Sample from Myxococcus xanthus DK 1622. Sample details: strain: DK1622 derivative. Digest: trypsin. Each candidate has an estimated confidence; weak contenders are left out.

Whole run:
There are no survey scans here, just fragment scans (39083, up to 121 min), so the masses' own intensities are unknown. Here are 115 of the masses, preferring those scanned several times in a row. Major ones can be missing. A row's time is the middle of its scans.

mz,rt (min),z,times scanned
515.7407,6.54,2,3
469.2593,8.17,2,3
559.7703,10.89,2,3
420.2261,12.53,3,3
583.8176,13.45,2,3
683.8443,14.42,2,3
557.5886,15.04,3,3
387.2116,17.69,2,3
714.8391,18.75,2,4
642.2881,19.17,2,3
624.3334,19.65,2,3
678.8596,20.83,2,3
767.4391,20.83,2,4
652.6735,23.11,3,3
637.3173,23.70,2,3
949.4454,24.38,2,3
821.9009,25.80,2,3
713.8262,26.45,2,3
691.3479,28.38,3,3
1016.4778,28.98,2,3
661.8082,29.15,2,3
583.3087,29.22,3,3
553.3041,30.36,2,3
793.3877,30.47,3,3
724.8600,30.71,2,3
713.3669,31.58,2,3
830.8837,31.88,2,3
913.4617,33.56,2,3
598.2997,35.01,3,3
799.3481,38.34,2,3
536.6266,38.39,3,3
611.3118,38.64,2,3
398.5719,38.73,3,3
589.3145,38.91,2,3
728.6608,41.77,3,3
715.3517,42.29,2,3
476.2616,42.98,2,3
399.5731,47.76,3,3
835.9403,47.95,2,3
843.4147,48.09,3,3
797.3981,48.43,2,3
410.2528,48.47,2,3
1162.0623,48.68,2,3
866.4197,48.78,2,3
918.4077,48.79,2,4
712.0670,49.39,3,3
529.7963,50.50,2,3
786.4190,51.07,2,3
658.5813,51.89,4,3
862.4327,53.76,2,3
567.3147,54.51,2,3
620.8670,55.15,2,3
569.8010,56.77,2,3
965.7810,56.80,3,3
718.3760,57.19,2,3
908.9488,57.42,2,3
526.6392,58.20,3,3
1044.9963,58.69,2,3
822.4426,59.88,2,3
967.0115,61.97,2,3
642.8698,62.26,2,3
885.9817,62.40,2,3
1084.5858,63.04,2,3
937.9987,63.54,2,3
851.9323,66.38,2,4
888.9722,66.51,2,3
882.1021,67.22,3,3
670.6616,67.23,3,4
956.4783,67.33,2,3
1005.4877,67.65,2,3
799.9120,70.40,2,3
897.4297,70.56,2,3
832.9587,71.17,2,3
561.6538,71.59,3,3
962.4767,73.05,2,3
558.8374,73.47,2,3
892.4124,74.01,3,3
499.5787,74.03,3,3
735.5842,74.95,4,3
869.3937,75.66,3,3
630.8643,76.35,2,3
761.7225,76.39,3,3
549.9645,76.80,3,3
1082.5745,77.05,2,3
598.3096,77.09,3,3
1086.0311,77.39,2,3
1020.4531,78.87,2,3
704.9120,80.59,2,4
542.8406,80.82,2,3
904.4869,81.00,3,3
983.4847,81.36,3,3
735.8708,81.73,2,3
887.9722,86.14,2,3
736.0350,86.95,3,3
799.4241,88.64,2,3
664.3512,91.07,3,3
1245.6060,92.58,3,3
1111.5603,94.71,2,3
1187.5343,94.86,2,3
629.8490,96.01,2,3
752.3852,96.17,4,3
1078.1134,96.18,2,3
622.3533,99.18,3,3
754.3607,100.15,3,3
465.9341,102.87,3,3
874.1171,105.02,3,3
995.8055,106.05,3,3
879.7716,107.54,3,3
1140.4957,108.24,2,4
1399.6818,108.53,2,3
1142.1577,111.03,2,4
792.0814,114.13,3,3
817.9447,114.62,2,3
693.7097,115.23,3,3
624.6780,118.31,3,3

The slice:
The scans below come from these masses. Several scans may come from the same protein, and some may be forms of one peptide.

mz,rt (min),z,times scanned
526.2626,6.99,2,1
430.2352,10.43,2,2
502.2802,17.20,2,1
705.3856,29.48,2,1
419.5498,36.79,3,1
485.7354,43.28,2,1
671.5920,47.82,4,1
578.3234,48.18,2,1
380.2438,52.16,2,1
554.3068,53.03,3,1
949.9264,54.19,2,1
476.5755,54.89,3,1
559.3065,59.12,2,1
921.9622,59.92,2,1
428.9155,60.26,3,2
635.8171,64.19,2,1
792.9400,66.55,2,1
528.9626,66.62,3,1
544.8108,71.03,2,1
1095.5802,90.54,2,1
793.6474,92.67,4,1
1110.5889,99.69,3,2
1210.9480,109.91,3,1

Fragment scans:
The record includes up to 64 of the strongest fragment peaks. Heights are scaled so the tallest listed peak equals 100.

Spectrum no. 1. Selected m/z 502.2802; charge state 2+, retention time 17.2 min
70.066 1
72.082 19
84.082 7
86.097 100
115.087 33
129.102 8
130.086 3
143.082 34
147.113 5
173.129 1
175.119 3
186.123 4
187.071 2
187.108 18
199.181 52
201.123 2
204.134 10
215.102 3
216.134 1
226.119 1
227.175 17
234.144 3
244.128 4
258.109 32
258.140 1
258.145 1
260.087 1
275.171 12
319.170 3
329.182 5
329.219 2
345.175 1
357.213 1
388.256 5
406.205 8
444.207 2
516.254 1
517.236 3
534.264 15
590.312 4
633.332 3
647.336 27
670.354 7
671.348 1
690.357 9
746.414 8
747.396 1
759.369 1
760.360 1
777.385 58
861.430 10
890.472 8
Proposed peptide: ILSGVQSSGR
Confidence: firm, 99%
Source protein: Tryptophan--tRNA ligase (trpS, Q1D5P9)
Ion assignments:
72.08  imm(V)
86.10  imm(L/I)
173.13  int(LS-CO)
175.12  y1
199.18  a2
201.12  int(LS)
226.12  int(SGV-H2O)
227.18  b2
244.13  int(SGV)
258.15  int(LSG)
319.17  y3
357.21  int(LSGV)
406.21  y4
516.25  y5-H2O
517.24  y5-NH3
534.26  y5
633.33  y6
690.36  y7
759.37  y8-H2O
760.36  y8-NH3
777.39  y8
890.47  y9

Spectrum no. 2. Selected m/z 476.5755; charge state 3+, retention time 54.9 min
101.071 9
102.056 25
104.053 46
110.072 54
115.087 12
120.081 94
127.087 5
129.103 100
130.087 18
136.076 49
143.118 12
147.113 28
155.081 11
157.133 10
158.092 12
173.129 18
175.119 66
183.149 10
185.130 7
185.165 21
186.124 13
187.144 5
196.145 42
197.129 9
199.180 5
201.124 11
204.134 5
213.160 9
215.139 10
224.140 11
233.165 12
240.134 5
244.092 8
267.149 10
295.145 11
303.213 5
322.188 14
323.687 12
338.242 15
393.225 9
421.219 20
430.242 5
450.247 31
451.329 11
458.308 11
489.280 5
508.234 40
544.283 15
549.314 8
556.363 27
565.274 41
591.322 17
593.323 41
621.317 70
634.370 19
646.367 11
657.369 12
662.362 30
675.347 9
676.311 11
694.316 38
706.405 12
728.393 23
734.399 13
Proposed peptide: RMYGLLEN[Deamidated]QFR
Confidence: firm, 99%
Source protein: Small ribosomal subunit protein uS4A (rpsD1, Q1D749)
Ion assignments:
101.07  imm(Q)
102.06  imm(E)
104.05  imm(M)
120.08  imm(F)
136.08  imm(Y)
158.09  y1-NH3
175.12  y1
322.19  y2
450.25  y3
508.23  b4
565.27  y4
593.32  a5
621.32  b5
676.31  y5-H2O
694.32  y5
706.41  a6
734.40  b6

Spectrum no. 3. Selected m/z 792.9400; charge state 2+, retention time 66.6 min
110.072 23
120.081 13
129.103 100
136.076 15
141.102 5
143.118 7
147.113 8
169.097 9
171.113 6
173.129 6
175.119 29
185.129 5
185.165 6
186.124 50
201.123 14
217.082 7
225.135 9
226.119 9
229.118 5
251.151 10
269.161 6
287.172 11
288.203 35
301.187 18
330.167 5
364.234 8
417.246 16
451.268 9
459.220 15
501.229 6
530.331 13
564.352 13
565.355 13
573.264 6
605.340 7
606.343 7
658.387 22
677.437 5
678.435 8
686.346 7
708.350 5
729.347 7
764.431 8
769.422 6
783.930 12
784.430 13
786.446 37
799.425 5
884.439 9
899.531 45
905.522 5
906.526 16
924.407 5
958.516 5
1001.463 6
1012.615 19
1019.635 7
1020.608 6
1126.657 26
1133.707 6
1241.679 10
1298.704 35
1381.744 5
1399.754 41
Proposed peptide: GKTGDNLLQQLELR
Confidence: firm, 99%
Source protein: Small ribosomal subunit protein uS4A (rpsD1, Q1D749)
Ion assignments:
169.10  b2-NH3
175.12  y1
186.12  b2
269.16  b3-H2O
287.17  b3
288.20  y2
417.25  y3
459.22  b5
530.33  y4
573.26  b6
658.39  y5
686.35  b7
764.43  y13++
769.42  y6-NH3
783.93  precursor-H2O++
784.43  precursor-NH3++
786.45  y6
799.43  b8
899.53  y7
1012.62  y8
1126.66  y9
1241.68  y10
1298.70  y11
1381.74  y12-H2O
1399.75  y12
Likely also present: TVLHLIPSGILHPGK, charge 2, m/z 791.48; its peaks: y1 147.11, b2 201.12, y3 301.19, b4 451.27, b5 564.35, b6 677.44, y9 905.52

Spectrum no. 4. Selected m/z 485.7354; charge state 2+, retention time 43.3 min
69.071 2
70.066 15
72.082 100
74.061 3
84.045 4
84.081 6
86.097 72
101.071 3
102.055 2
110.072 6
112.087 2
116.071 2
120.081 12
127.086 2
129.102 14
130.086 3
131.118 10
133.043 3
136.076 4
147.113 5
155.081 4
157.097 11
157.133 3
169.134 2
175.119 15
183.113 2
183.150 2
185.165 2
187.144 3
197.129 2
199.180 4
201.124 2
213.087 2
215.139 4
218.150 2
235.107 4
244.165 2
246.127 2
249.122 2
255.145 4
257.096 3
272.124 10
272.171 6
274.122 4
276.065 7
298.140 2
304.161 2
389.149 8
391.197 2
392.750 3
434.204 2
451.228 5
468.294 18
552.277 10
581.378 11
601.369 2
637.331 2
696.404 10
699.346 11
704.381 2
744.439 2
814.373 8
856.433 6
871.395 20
Proposed peptide: VGDFTFER
Confidence: firm, 99%
Source protein: Na(+)/H(+) antiporter NhaA 2 (nhaA2, Q1CZI3)
Ion assignments:
72.08  imm(V)
74.06  imm(T)
84.05  imm(E-H2O)
102.06  imm(E)
112.09  imm(R-NH3)
120.08  imm(F)
129.10  a2
157.10  b2
175.12  y1
249.12  int(FT)
272.12  b3
304.16  y2
434.20  y3-NH3
451.23  y3
552.28  y4
699.35  y5
814.37  y6
871.40  y7

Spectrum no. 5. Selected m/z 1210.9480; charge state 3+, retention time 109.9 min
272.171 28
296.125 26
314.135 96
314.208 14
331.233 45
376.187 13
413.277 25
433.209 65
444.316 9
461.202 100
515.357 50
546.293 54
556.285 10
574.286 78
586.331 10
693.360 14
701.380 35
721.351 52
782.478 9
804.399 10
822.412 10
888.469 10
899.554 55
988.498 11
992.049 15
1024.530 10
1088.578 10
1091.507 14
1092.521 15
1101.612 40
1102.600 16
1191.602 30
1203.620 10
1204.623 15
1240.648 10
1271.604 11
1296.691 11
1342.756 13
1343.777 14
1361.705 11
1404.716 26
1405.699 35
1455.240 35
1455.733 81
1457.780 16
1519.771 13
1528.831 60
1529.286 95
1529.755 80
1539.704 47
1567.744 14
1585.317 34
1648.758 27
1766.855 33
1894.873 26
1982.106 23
Proposed peptide: no reliable match

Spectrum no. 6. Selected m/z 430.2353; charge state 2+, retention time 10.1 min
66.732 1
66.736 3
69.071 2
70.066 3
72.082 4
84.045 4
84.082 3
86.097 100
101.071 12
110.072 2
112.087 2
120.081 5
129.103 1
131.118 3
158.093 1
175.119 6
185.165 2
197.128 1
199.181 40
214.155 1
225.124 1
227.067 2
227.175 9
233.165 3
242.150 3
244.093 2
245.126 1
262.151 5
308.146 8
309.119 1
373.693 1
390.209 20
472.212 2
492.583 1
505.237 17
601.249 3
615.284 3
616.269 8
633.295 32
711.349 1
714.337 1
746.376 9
Proposed peptide: ILQDGASR
Confidence: firm, 99%
Source protein: Tryptophan--tRNA ligase (trpS, Q1D5P9)
Ion assignments:
84.05  imm(Q-NH3)
86.10  imm(L/I)
101.07  imm(Q)
112.09  imm(R-NH3)
158.09  y1-NH3
175.12  y1
199.18  a2
214.16  int(LQ-CO)
227.18  b2
242.15  int(LQ)
244.09  int(QD)
245.13  y2-NH3
262.15  y2
308.15  y6-H2O++
373.69  y7++
390.21  y4
505.24  y5
615.28  y6-H2O
616.27  y6-NH3
633.30  y6
746.38  y7

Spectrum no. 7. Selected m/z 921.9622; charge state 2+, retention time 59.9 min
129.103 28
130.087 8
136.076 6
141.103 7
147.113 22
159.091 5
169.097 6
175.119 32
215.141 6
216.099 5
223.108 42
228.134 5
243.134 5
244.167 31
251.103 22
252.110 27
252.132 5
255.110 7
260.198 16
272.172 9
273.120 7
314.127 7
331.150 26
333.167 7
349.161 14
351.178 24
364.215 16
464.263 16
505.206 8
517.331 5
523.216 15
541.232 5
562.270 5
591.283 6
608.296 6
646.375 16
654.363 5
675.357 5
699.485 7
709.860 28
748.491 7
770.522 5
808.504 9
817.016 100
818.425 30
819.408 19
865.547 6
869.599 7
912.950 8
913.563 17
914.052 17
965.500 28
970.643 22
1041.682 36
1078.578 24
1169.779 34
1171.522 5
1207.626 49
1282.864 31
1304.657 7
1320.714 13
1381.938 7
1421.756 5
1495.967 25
Proposed peptide: SYGNTIELFGDEKEIK
Confidence: firm, 99%
Source protein: Tryptophan--tRNA ligase (trpS, Q1D5P9)
Ion assignments:
129.10  y1-H2O
130.09  y1-NH3
136.08  imm(Y)
147.11  y1
223.11  a2
251.10  b2
255.11  int(GNT-H2O)
260.20  y2
273.12  int(GNT)
505.21  b5-H2O
517.33  y4
523.22  b5
646.38  y5
818.43  y7
912.95  precursor-H2O++
965.50  y8
1078.58  y9
1207.63  y10
1320.71  y11
1421.76  y12

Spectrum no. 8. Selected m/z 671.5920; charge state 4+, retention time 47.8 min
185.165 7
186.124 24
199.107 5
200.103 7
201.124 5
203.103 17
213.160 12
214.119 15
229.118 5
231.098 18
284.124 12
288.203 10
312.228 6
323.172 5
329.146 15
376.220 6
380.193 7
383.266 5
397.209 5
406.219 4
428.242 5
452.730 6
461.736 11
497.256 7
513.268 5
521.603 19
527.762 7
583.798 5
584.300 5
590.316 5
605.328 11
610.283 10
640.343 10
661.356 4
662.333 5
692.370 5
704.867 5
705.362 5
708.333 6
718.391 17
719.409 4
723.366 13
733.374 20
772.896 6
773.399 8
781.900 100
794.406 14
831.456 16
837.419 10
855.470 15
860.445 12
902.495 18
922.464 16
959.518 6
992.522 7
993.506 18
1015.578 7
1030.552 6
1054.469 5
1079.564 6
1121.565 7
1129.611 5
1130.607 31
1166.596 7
Proposed peptide: TELEHIAQAQPGELSSHHLSETLR
Confidence: firm, 99%
Source protein: Na(+)/H(+) antiporter NhaA 2 (nhaA2, Q1CZI3)
Ion assignments:
186.12  y3-H2O++
200.10  int(AQ)
201.12  int(LS)
203.10  a2
231.10  b2
284.12  int(PGE)
288.20  y2
380.19  int(LEH)
397.21  int(PGEL)
428.24  y7++
452.73  b8-H2O++
461.74  b8++
497.26  b9++
521.60  y14+++
583.80  y10++
584.30  y10++ M+1
605.33  y5
610.28  b5
640.34  y11++
704.87  y12++
705.36  b6-H2O
723.37  b6
733.37  y13++
772.90  y14-H2O++
773.40  y14-H2O++ M+1
781.90  y14++
794.41  b7
837.42  b16-H2O++
855.47  y7
922.46  b8
992.52  y8
993.51  b9
1079.56  y9
1121.57  b10
1166.60  y10

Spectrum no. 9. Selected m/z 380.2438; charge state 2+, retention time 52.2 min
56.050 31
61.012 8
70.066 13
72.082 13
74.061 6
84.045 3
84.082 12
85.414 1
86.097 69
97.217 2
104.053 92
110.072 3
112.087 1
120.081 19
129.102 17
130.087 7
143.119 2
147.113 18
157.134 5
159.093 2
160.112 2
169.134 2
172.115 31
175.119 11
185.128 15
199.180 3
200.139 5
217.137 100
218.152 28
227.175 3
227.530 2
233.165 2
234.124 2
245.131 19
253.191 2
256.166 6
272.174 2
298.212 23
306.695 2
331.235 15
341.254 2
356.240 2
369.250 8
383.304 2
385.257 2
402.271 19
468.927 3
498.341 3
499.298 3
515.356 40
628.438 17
Proposed peptide: MLLALAK
Confidence: firm, 99%
Source protein: Oxidoreductase, zinc-binding dehydrogenase family (MXAN_2532, Q1D9C2)
Ion assignments:
84.08  imm(K-NH3)
86.10  imm(L/I)
104.05  imm(M)
129.10  y1-H2O
130.09  y1-NH3
147.11  y1
157.13  int(LA-CO)
185.13  int(LA)
199.18  int(LL-CO)
200.14  y2-H2O
217.14  a2
218.15  y2
227.18  int(LL)
245.13  b2
256.17  int(ALA)
298.21  int(LLA)
331.24  y3
369.25  int(LALA)
402.27  y4
515.36  y5
628.44  y6

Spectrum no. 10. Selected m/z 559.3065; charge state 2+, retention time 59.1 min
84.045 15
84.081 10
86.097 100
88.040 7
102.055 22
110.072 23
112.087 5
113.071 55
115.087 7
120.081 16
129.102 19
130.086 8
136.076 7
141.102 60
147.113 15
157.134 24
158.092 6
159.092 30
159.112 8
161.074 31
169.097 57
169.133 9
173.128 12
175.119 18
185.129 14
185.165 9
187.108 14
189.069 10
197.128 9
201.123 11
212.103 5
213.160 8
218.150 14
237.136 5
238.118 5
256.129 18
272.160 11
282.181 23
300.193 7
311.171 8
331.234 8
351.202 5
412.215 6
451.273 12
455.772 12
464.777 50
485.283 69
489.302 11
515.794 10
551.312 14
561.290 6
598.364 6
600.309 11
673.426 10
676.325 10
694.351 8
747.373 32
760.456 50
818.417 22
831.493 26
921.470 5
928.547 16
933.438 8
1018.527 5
Proposed peptide: VSLAFDPVGGR
Confidence: good, 95%
Source protein: Oxidoreductase, zinc-binding dehydrogenase family (MXAN_2532, Q1D9C2)
Ion assignments:
86.10  imm(L/I)
88.04  imm(D)
112.09  imm(R-NH3)
120.08  imm(F)
158.09  y1-NH3
159.11  a2
169.10  b2-H2O
175.12  y1
187.11  b2
272.16  int(SLA)
282.18  b3-H2O
300.19  b3
311.17  int(PVGG)
485.28  y5
600.31  y6
747.37  y7
818.42  y8
1018.53  y10

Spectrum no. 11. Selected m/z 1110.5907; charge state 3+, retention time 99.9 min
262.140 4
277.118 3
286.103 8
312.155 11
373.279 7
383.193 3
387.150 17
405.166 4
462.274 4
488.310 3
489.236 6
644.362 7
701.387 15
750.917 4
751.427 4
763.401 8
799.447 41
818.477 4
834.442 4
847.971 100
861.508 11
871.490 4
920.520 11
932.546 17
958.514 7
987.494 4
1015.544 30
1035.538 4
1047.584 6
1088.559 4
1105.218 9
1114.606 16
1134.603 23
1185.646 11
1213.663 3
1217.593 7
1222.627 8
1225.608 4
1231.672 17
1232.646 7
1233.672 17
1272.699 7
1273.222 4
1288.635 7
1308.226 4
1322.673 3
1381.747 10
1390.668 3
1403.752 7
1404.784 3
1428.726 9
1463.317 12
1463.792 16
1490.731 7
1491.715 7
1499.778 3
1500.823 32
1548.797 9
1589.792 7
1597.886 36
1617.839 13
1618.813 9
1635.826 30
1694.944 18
Proposed peptide: TDSTPVDAPKPLPTQSPPPGLVSDAPLYDLLK
Confidence: good, 90%
Source protein: Tryptophan--tRNA ligase (trpS, Q1D5P9)
Ion assignments:
286.10  b3-H2O
312.16  int(PVD)
373.28  y3
383.19  int(PVDA)
387.15  b4-H2O
405.17  b4
462.27  int(PPPGL)
488.31  y4
489.24  int(PLYD)
750.92  y14++
799.45  y15++
847.97  y16++
861.51  y7
932.55  y8
1047.58  y9
1134.60  y10
1222.63  b12
1233.67  y11
1403.75  y13
1463.32  y28++
1500.82  y14
1548.80  b15
1597.89  y15
1617.84  b16-H2O
1618.81  b16-NH3
1635.83  b16
1694.94  y16

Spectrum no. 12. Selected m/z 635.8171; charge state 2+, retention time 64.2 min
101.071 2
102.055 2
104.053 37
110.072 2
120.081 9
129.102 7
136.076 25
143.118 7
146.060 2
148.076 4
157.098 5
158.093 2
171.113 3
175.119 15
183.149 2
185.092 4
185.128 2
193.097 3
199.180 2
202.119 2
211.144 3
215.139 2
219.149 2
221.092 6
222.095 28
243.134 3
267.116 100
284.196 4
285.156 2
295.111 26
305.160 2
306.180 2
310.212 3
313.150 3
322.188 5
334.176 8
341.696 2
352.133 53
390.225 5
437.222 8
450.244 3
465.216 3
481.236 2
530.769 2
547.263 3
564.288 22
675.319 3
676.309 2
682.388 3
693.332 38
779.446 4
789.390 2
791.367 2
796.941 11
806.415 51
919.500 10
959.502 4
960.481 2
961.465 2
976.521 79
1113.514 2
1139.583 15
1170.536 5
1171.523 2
Compared with scan 2, this peptide measures about 157.09 Da lighter. Shared peaks include scan 2's y1, y2 and y3.
Proposed peptide: MYGLLENQFR
Confidence: firm, 99%
Source protein: Small ribosomal subunit protein uS4A (rpsD1, Q1D749)
Ion assignments:
101.07  imm(Q)
102.06  imm(E)
104.05  imm(M)
120.08  imm(F)
136.08  imm(Y)
143.12  int(GL-CO)
158.09  y1-NH3
171.11  int(GL)
175.12  y1
193.10  int(YG-CO)
215.14  int(LE-CO)
221.09  int(YG)
243.13  int(LE)
267.12  a2
284.20  int(GLL)
295.11  b2
305.16  y2-NH3
322.19  y2
334.18  int(YGL)
352.13  b3
437.22  a4
450.24  y3
465.22  b4
547.26  y4-NH3
564.29  y4
675.32  y5-H2O
676.31  y5-NH3
693.33  y5
789.39  y6-NH3
806.42  y6
919.50  y7
959.50  y8-NH3
976.52  y8
1139.58  y9

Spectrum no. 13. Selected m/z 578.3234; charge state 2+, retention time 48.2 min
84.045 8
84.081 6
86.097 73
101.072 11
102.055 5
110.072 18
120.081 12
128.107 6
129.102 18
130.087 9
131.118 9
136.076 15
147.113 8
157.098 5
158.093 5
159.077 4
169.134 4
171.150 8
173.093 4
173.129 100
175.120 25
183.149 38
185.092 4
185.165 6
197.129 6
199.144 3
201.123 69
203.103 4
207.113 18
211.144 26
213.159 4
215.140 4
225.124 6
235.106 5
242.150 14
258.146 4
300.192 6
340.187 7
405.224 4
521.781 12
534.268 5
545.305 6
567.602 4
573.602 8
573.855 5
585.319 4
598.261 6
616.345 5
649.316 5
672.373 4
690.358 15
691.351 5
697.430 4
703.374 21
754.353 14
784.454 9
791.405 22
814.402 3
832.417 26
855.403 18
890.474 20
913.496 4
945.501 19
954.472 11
Proposed peptide: LPLESAGEALR
Confidence: firm, 99%
Source protein: Oxidoreductase, zinc-binding dehydrogenase family (MXAN_2532, Q1D9C2)
Ion assignments:
84.05  imm(E-H2O)
86.10  imm(L/I)
102.06  imm(E)
158.09  y1-NH3
175.12  y1
183.15  a2
211.14  b2
340.19  int(PLE)
521.78  y10++
545.31  y5
616.35  y6
703.37  y7
814.40  y8-H2O
832.42  y8
945.50  y9
Likely also present: TVVTGVEM[Oxidation]FR, charge 2, m/z 577.80; its peaks: b2 201.12, b3 300.19, y6 754.35, y7 855.40, y8 954.47

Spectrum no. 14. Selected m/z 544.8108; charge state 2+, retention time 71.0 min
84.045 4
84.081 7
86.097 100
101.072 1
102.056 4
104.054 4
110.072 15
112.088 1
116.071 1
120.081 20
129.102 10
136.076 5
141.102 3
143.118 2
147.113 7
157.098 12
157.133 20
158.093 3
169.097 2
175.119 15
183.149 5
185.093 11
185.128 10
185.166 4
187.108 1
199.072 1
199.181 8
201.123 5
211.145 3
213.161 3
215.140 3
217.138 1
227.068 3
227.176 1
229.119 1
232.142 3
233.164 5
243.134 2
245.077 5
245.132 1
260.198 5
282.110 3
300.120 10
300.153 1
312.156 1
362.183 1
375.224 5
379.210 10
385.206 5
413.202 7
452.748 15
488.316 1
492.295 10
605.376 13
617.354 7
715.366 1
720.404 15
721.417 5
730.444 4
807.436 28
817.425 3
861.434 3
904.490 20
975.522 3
Proposed peptide: IAPSDLIFGR
Confidence: firm, 99%
Source protein: Oxidoreductase, zinc-binding dehydrogenase family (MXAN_2532, Q1D9C2)
Ion assignments:
86.10  imm(L/I)
112.09  imm(R-NH3)
120.08  imm(F)
141.10  int(AP-CO)
157.10  int(PS-CO)
157.13  a2
158.09  y1-NH3
169.10  int(AP)
175.12  y1
185.09  int(PS)
185.13  b2
199.18  int(LI-CO)
201.12  int(DL-CO)
227.18  int(LI)
229.12  int(DL)
232.14  y2
282.11  int(PSD-H2O)
300.12  int(PSD)
362.18  y3-NH3
379.21  y3
413.20  int(PSDL)
452.75  y8++
492.30  y4
605.38  y5
720.40  y6
807.44  y7
904.49  y8
975.52  y9

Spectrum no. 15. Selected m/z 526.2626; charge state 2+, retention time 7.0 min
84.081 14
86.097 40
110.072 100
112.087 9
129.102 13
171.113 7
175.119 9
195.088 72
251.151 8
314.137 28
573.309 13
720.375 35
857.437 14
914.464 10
Proposed peptide: HGHFQVNGR
Confidence: firm, 99%
Source protein: Small ribosomal subunit protein uS4A (rpsD1, Q1D749)
Ion assignments:
110.07  imm(H)
112.09  imm(R-NH3)
175.12  y1
195.09  b2
314.14  b3-H2O
573.31  y5
720.38  y6
857.44  y7
914.46  y8

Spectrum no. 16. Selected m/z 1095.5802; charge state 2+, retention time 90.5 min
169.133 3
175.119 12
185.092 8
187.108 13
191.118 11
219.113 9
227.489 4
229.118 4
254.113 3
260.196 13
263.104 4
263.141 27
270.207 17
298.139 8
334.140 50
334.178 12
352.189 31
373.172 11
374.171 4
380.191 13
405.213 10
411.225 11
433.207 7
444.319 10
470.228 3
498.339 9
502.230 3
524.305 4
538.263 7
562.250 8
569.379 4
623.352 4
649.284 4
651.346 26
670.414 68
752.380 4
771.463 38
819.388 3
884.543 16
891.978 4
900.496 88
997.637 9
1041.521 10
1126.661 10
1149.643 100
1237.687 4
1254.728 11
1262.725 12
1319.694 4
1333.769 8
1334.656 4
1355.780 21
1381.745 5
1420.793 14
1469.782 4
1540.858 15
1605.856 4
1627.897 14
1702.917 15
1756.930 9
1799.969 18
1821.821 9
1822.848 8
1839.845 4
Proposed peptide: STTTPPGQSALPPEAWAPLLR
Confidence: firm, 99%
Source protein: Na(+)/H(+) antiporter NhaA 2 (nhaA2, Q1CZI3)
Ion assignments:
175.12  y1
298.14  int(PEA)
373.17  b4-H2O
380.19  int(PPGQ)
470.23  b5-H2O
498.34  y4
538.26  int(PPGQSA)
569.38  y5
623.35  y11-NH3++
891.98  y17-NH3++
900.50  y17++
1041.52  b11
1149.64  y10
1262.73  y11
1333.77  y12
1420.79  y13
1605.86  y15
1702.92  y16
1799.97  y17

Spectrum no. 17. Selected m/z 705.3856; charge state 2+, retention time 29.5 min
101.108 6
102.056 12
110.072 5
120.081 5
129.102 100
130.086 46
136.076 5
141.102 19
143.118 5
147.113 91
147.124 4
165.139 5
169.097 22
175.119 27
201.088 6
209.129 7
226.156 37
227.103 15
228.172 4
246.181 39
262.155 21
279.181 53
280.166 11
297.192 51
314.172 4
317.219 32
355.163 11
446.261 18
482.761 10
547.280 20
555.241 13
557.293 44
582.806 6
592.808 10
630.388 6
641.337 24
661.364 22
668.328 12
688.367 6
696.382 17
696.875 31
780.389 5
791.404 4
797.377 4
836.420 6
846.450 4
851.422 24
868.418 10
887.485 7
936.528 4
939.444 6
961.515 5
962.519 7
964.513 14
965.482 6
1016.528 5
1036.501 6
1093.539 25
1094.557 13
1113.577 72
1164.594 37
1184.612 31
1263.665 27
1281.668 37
Proposed peptide: KPAPEQEAIEAVK
Confidence: firm, 99%
Source protein: Lipoprotein (MXAN_5450, Q1D180)
Ion assignments:
101.11  a1
102.06  imm(E)
129.10  y1-H2O
130.09  y1-NH3
141.10  int(PA-CO)
147.11  y1
169.10  int(PA)
201.09  int(EA)
209.13  b2-NH3
226.16  b2
227.10  int(PE)
228.17  y2-H2O
246.18  y2
279.18  b3-H2O
280.17  b3-NH3
297.19  b3
314.17  int(EAI)
317.22  y3
355.16  int(PEQ)
446.26  y4
482.76  b9++
547.28  b10++
555.24  int(PEQEA)
557.29  y10++
582.81  b11++
592.81  y11++
630.39  y6
641.34  y12++
668.33  int(PEQEAI)
696.38  precursor-H2O++
696.88  precursor-NH3++
780.39  b7
851.42  b8
887.49  y8
964.51  b9
1016.53  y9
1113.58  y10
1164.59  b11
1184.61  y11
1263.67  b12
1281.67  y12

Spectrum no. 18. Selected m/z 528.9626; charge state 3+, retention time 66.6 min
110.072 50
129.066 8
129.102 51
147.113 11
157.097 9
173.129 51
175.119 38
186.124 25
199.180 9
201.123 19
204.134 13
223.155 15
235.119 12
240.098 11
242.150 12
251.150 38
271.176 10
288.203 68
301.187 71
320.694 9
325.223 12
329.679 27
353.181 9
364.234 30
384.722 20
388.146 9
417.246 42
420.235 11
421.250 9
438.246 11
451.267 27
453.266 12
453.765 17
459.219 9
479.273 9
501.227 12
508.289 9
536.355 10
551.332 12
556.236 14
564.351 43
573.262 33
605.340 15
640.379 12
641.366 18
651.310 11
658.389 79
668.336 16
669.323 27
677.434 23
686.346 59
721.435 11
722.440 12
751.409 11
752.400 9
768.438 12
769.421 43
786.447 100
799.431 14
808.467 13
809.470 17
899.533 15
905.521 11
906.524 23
The same neutral mass as scan 3, in a different charge state and at about the same time. Recurring here: that scan's b7, b8, y1, y2, y3, y5, y6 and y7.
Proposed peptide: GKTGDNLLQQLELR
Confidence: firm, 99%
Source protein: Small ribosomal subunit protein uS4A (rpsD1, Q1D749)
Ion assignments:
175.12  y1
186.12  b2
242.15  int(LQ)
271.18  y2-NH3
288.20  y2
320.69  y5-H2O++
384.72  y6-H2O++
388.15  int(TGDN)
417.25  y3
459.22  b5
556.24  b6-NH3
573.26  b6
640.38  y5-H2O
641.37  y5-NH3
658.39  y5
668.34  b7-H2O
669.32  b7-NH3
686.35  b7
768.44  y6-H2O
769.42  y6-NH3
786.45  y6
799.43  b8
899.53  y7
Likely also present: TVLHLIPSGILHPGK, charge 3, m/z 527.99; its peaks: y1 147.11, b2 201.12, y2 204.13, y3 301.19, y4 438.25, b4 451.27, y5 551.33, b5 564.35, b6 677.43, y7 721.44, y8 808.47, y9 905.52

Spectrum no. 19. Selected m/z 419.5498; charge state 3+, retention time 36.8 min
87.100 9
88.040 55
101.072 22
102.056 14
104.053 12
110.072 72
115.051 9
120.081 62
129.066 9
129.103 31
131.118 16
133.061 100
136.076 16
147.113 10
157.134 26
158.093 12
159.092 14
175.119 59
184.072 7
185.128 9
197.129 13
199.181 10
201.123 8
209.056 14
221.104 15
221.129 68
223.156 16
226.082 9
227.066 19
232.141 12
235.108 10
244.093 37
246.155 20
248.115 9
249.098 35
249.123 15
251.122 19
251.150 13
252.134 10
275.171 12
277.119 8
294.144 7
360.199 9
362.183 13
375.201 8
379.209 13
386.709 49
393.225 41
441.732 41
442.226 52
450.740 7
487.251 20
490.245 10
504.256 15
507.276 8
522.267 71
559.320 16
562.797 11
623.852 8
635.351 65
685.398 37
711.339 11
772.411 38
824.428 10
Proposed peptide: DQIQHIEFAR
Confidence: firm, 99%
Source protein: Tryptophan--tRNA ligase (trpS, Q1D5P9)
Ion assignments:
88.04  a1
101.07  imm(Q)
102.06  imm(E)
110.07  imm(H)
120.08  imm(F)
158.09  y1-NH3
175.12  y1
223.16  int(HI-CO)
226.08  b2-H2O
227.07  b2-NH3
244.09  b2
246.16  y2
251.15  int(HI)
277.12  int(EF)
379.21  int(IQH)
386.71  y6++
393.23  y3
441.73  y7-H2O++
442.23  y7-NH3++
450.74  y7++
504.26  y4-H2O
507.28  y8++
522.27  y4
562.80  y9-NH3++
635.35  y5
772.41  y6
Likely also present: TFAIISHPDAGK, charge 3, m/z 419.56; its peaks: y1 147.11, b2 249.12, y3 275.17, y5 487.25, y7 711.34, y8 824.43

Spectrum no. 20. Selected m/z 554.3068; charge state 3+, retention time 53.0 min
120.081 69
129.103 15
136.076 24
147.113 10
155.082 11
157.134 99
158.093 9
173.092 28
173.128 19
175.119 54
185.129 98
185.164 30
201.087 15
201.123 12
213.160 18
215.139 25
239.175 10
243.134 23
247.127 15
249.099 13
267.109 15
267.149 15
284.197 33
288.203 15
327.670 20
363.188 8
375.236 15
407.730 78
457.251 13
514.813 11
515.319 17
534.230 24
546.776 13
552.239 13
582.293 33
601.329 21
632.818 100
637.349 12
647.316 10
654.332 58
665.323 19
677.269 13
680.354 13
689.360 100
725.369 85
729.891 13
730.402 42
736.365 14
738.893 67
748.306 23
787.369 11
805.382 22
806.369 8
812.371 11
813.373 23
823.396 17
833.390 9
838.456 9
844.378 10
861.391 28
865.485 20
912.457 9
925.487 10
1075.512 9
Proposed peptide: ALVLTAYDGRPESLR
Confidence: firm, 99%
Source protein: Oxidoreductase, zinc-binding dehydrogenase family (MXAN_2532, Q1D9C2)
Ion assignments:
136.08  imm(Y)
155.08  int(TA-H2O)
157.13  a2
158.09  y1-NH3
173.09  int(TA)
173.13  int(SL-CO)
175.12  y1
185.13  b2
185.16  int(LV-CO)
201.12  int(SL)
213.16  int(LV)
215.14  int(LT)
284.20  b3
288.20  y2
375.24  y3
407.73  y7++
546.78  y9++
582.29  y10++
601.33  y5
632.82  y11++
680.35  y12-H2O++
689.36  y12++
729.89  y13-H2O++
738.89  y13++
912.46  y8-NH3
1075.51  y9-NH3

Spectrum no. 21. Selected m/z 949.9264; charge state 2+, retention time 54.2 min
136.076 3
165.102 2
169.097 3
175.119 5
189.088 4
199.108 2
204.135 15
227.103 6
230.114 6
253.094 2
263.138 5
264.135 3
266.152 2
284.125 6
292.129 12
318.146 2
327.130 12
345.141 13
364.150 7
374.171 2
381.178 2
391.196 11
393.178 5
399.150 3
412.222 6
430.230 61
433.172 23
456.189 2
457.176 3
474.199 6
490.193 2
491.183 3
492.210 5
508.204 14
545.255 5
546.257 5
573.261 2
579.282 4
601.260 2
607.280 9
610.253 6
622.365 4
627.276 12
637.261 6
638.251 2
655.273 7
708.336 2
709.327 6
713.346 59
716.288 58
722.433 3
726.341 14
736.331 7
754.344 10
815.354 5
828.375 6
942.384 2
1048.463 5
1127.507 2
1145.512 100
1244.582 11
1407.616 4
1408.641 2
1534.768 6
Proposed peptide: FN[Deamidated]TQYVPGYDPADPEGK
Confidence: firm, 98%
Source protein: Tryptophan--tRNA ligase (trpS, Q1D5P9)
Ion assignments:
136.08  imm(Y)
169.10  int(PA)
199.11  int(PE-CO)
204.14  y2
227.10  int(PE)
230.11  int(TQ)
263.14  int(YV)
264.14  int(QY-CO)
284.13  int(DPA)
292.13  int(QY)
318.15  int(PGY)
327.13  int(N[Deamidated]TQ-H2O)
345.14  int(N[Deamidated]TQ)
364.15  b3
381.18  int(PADP)
391.20  int(QYV)
393.18  int(TQY)
399.15  int(DPAD)
412.22  y4-H2O
430.23  y4
433.17  int(PGYD)
474.20  b4-H2O
492.21  b4
508.20  int(N[Deamidated]TQY)
545.26  y5
573.26  y11++
601.26  int(PGYDPA)
627.28  a5
637.26  b5-H2O
638.25  b5-NH3
655.27  b5
713.35  y7
736.33  b6-H2O
754.34  b6
828.38  y8
1048.46  y10
1127.51  y11-H2O
1145.51  y11
1244.58  y12

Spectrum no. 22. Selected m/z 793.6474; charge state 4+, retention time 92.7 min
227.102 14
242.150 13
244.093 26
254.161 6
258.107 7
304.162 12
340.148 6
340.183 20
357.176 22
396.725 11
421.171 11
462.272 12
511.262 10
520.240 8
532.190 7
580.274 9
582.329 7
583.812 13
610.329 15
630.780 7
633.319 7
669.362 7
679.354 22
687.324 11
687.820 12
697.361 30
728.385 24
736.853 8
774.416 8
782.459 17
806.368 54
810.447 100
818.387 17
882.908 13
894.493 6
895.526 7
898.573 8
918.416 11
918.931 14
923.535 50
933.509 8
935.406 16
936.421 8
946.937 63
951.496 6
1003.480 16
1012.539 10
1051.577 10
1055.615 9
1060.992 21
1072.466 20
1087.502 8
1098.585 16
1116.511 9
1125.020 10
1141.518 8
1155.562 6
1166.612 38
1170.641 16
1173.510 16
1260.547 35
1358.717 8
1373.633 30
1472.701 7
Proposed peptide: RPEQVSLLQDLGAEYVLSTHEPEFEER
Confidence: firm, 99%
Source protein: Oxidoreductase, zinc-binding dehydrogenase family (MXAN_2532, Q1D9C2)
Ion assignments:
227.10  int(PE)
242.15  int(LQ)
244.09  int(QD)
254.16  b2
258.11  int(EQ)
304.16  y2
340.18  b6-H2O++
357.18  int(EQV)
396.73  b7-H2O++
421.17  int(GAEY)
462.27  b8++
511.26  b4
580.27  y4
583.81  b10++
610.33  b5
630.78  y10++
679.35  b6-H2O
687.32  y11++
687.82  y11++ M+1
697.36  b6
736.85  y12++
806.37  y6
810.45  b7
818.39  y13++
882.91  y14++
918.42  y15++
923.54  b8
935.41  y7
946.94  y16++
1003.48  y17++
1051.58  b9
1060.99  y18++
1072.47  y8
1116.51  y19-NH3++
1125.02  y19++
1166.61  b10
1173.51  y9
1260.55  y10
1373.63  y11
1472.70  y12

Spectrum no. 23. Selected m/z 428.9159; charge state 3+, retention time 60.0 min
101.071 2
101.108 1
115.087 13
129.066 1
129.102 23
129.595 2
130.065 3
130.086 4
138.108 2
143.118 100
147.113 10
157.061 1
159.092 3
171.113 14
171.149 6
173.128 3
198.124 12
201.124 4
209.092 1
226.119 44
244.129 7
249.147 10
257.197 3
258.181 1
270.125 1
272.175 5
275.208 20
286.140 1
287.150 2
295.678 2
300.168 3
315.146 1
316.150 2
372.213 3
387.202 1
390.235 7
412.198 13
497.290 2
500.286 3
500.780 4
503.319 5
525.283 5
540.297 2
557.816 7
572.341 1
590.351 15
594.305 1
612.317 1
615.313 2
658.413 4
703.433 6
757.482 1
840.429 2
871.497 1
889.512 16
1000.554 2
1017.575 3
Proposed peptide: GIPQWISLDKK
Confidence: firm, 99%
Source protein: Small ribosomal subunit protein uS4A (rpsD1, Q1D749)
Ion assignments:
101.07  imm(Q)
101.11  imm(K)
129.10  y1-H2O
129.60  y2-NH3++
130.09  y1-NH3
138.11  y2++
143.12  a2
147.11  y1
159.09  imm(W)
171.11  b2
173.13  int(IS-CO)
198.12  int(PQ-CO)
201.12  int(IS)
226.12  int(PQ)
244.13  int(DK)
257.20  y2-H2O
258.18  y2-NH3
272.18  int(WI-CO)
275.21  y2
287.15  int(QW-CO)
295.68  y5++
300.17  int(WI)
315.15  int(QW)
316.15  int(SLD)
372.21  y9+++
387.20  int(WIS)
390.24  y3
412.20  int(PQW)
500.29  y8-H2O++
500.78  y8-NH3++
503.32  y4
525.28  int(IPQW)
557.82  y9++
572.34  y5-H2O
590.35  y5
612.32  int(PQWIS)
703.43  y6
871.50  y7-H2O
889.51  y7
1000.55  y8-NH3
1017.58  y8

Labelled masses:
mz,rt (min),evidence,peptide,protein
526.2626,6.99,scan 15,HGHFQVNGR,rpsD1
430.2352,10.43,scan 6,ILQDGASR,trpS
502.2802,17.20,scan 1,ILSGVQSSGR,trpS
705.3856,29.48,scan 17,KPAPEQEAIEAVK,Lipoprotein (Q1D180)
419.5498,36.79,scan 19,DQIQHIEFAR,trpS
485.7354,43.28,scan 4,VGDFTFER,nhaA2
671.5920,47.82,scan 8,TELEHIAQAQPGELSSHHLSETLR,nhaA2
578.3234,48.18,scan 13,LPLESAGEALR,"Oxidoreductase, zinc-binding dehydrogenase family (Q1D9C2)"
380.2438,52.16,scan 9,MLLALAK,"Oxidoreductase, zinc-binding dehydrogenase family (Q1D9C2)"
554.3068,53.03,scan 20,ALVLTAYDGRPESLR,"Oxidoreductase, zinc-binding dehydrogenase family (Q1D9C2)"
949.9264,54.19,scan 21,FN[Deamidated]TQYVPGYDPADPEGK,trpS
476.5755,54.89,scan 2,RMYGLLEN[Deamidated]QFR,rpsD1
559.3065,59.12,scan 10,VSLAFDPVGGR,"Oxidoreductase, zinc-binding dehydrogenase family (Q1D9C2)"
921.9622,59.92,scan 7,SYGNTIELFGDEKEIK,trpS
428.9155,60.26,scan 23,GIPQWISLDKK,rpsD1
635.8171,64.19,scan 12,MYGLLENQFR,rpsD1
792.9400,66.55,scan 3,GKTGDNLLQQLELR,rpsD1
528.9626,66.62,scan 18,GKTGDNLLQQLELR,rpsD1
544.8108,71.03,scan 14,IAPSDLIFGR,"Oxidoreductase, zinc-binding dehydrogenase family (Q1D9C2)"
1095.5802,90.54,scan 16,STTTPPGQSALPPEAWAPLLR,nhaA2
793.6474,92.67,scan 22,RPEQVSLLQDLGAEYVLSTHEPEFEER,"Oxidoreductase, zinc-binding dehydrogenase family (Q1D9C2)"
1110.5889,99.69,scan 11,TDSTPVDAPKPLPTQSPPPGLVSDAPLYDLLK,trpS
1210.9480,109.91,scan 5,not assigned,-

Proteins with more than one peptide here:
- Scans 1, 6, 7, 11, 19 and 21: 6 peptides of Tryptophan--tRNA ligase (trpS, Q1D5P9). These scans cover residues 3-12, 145-154, 160-176, 210-225, 233-264 and 321-328 of its 347 residues.
- Scans 2, 3, 12, 15, 18 and 23: 5 peptides of Small ribosomal subunit protein uS4A (rpsD1, Q1D749). These scans cover residues 65-75, 86-99, 122-130 and 168-178 of its 208 residues.
- Scans 4, 8 and 16: 3 peptides of Na(+)/H(+) antiporter NhaA 2 (nhaA2, Q1CZI3). These scans cover residues 2-22, 76-83 and 279-302 of its 470 residues.
- Scans 9, 10, 13, 14, 20 and 22: 6 peptides of Oxidoreductase, zinc-binding dehydrogenase family (MXAN_2532, Q1D9C2). These scans cover residues 3-17, 158-164, 176-202, 212-222, 250-259 and 302-312 of its 337 residues.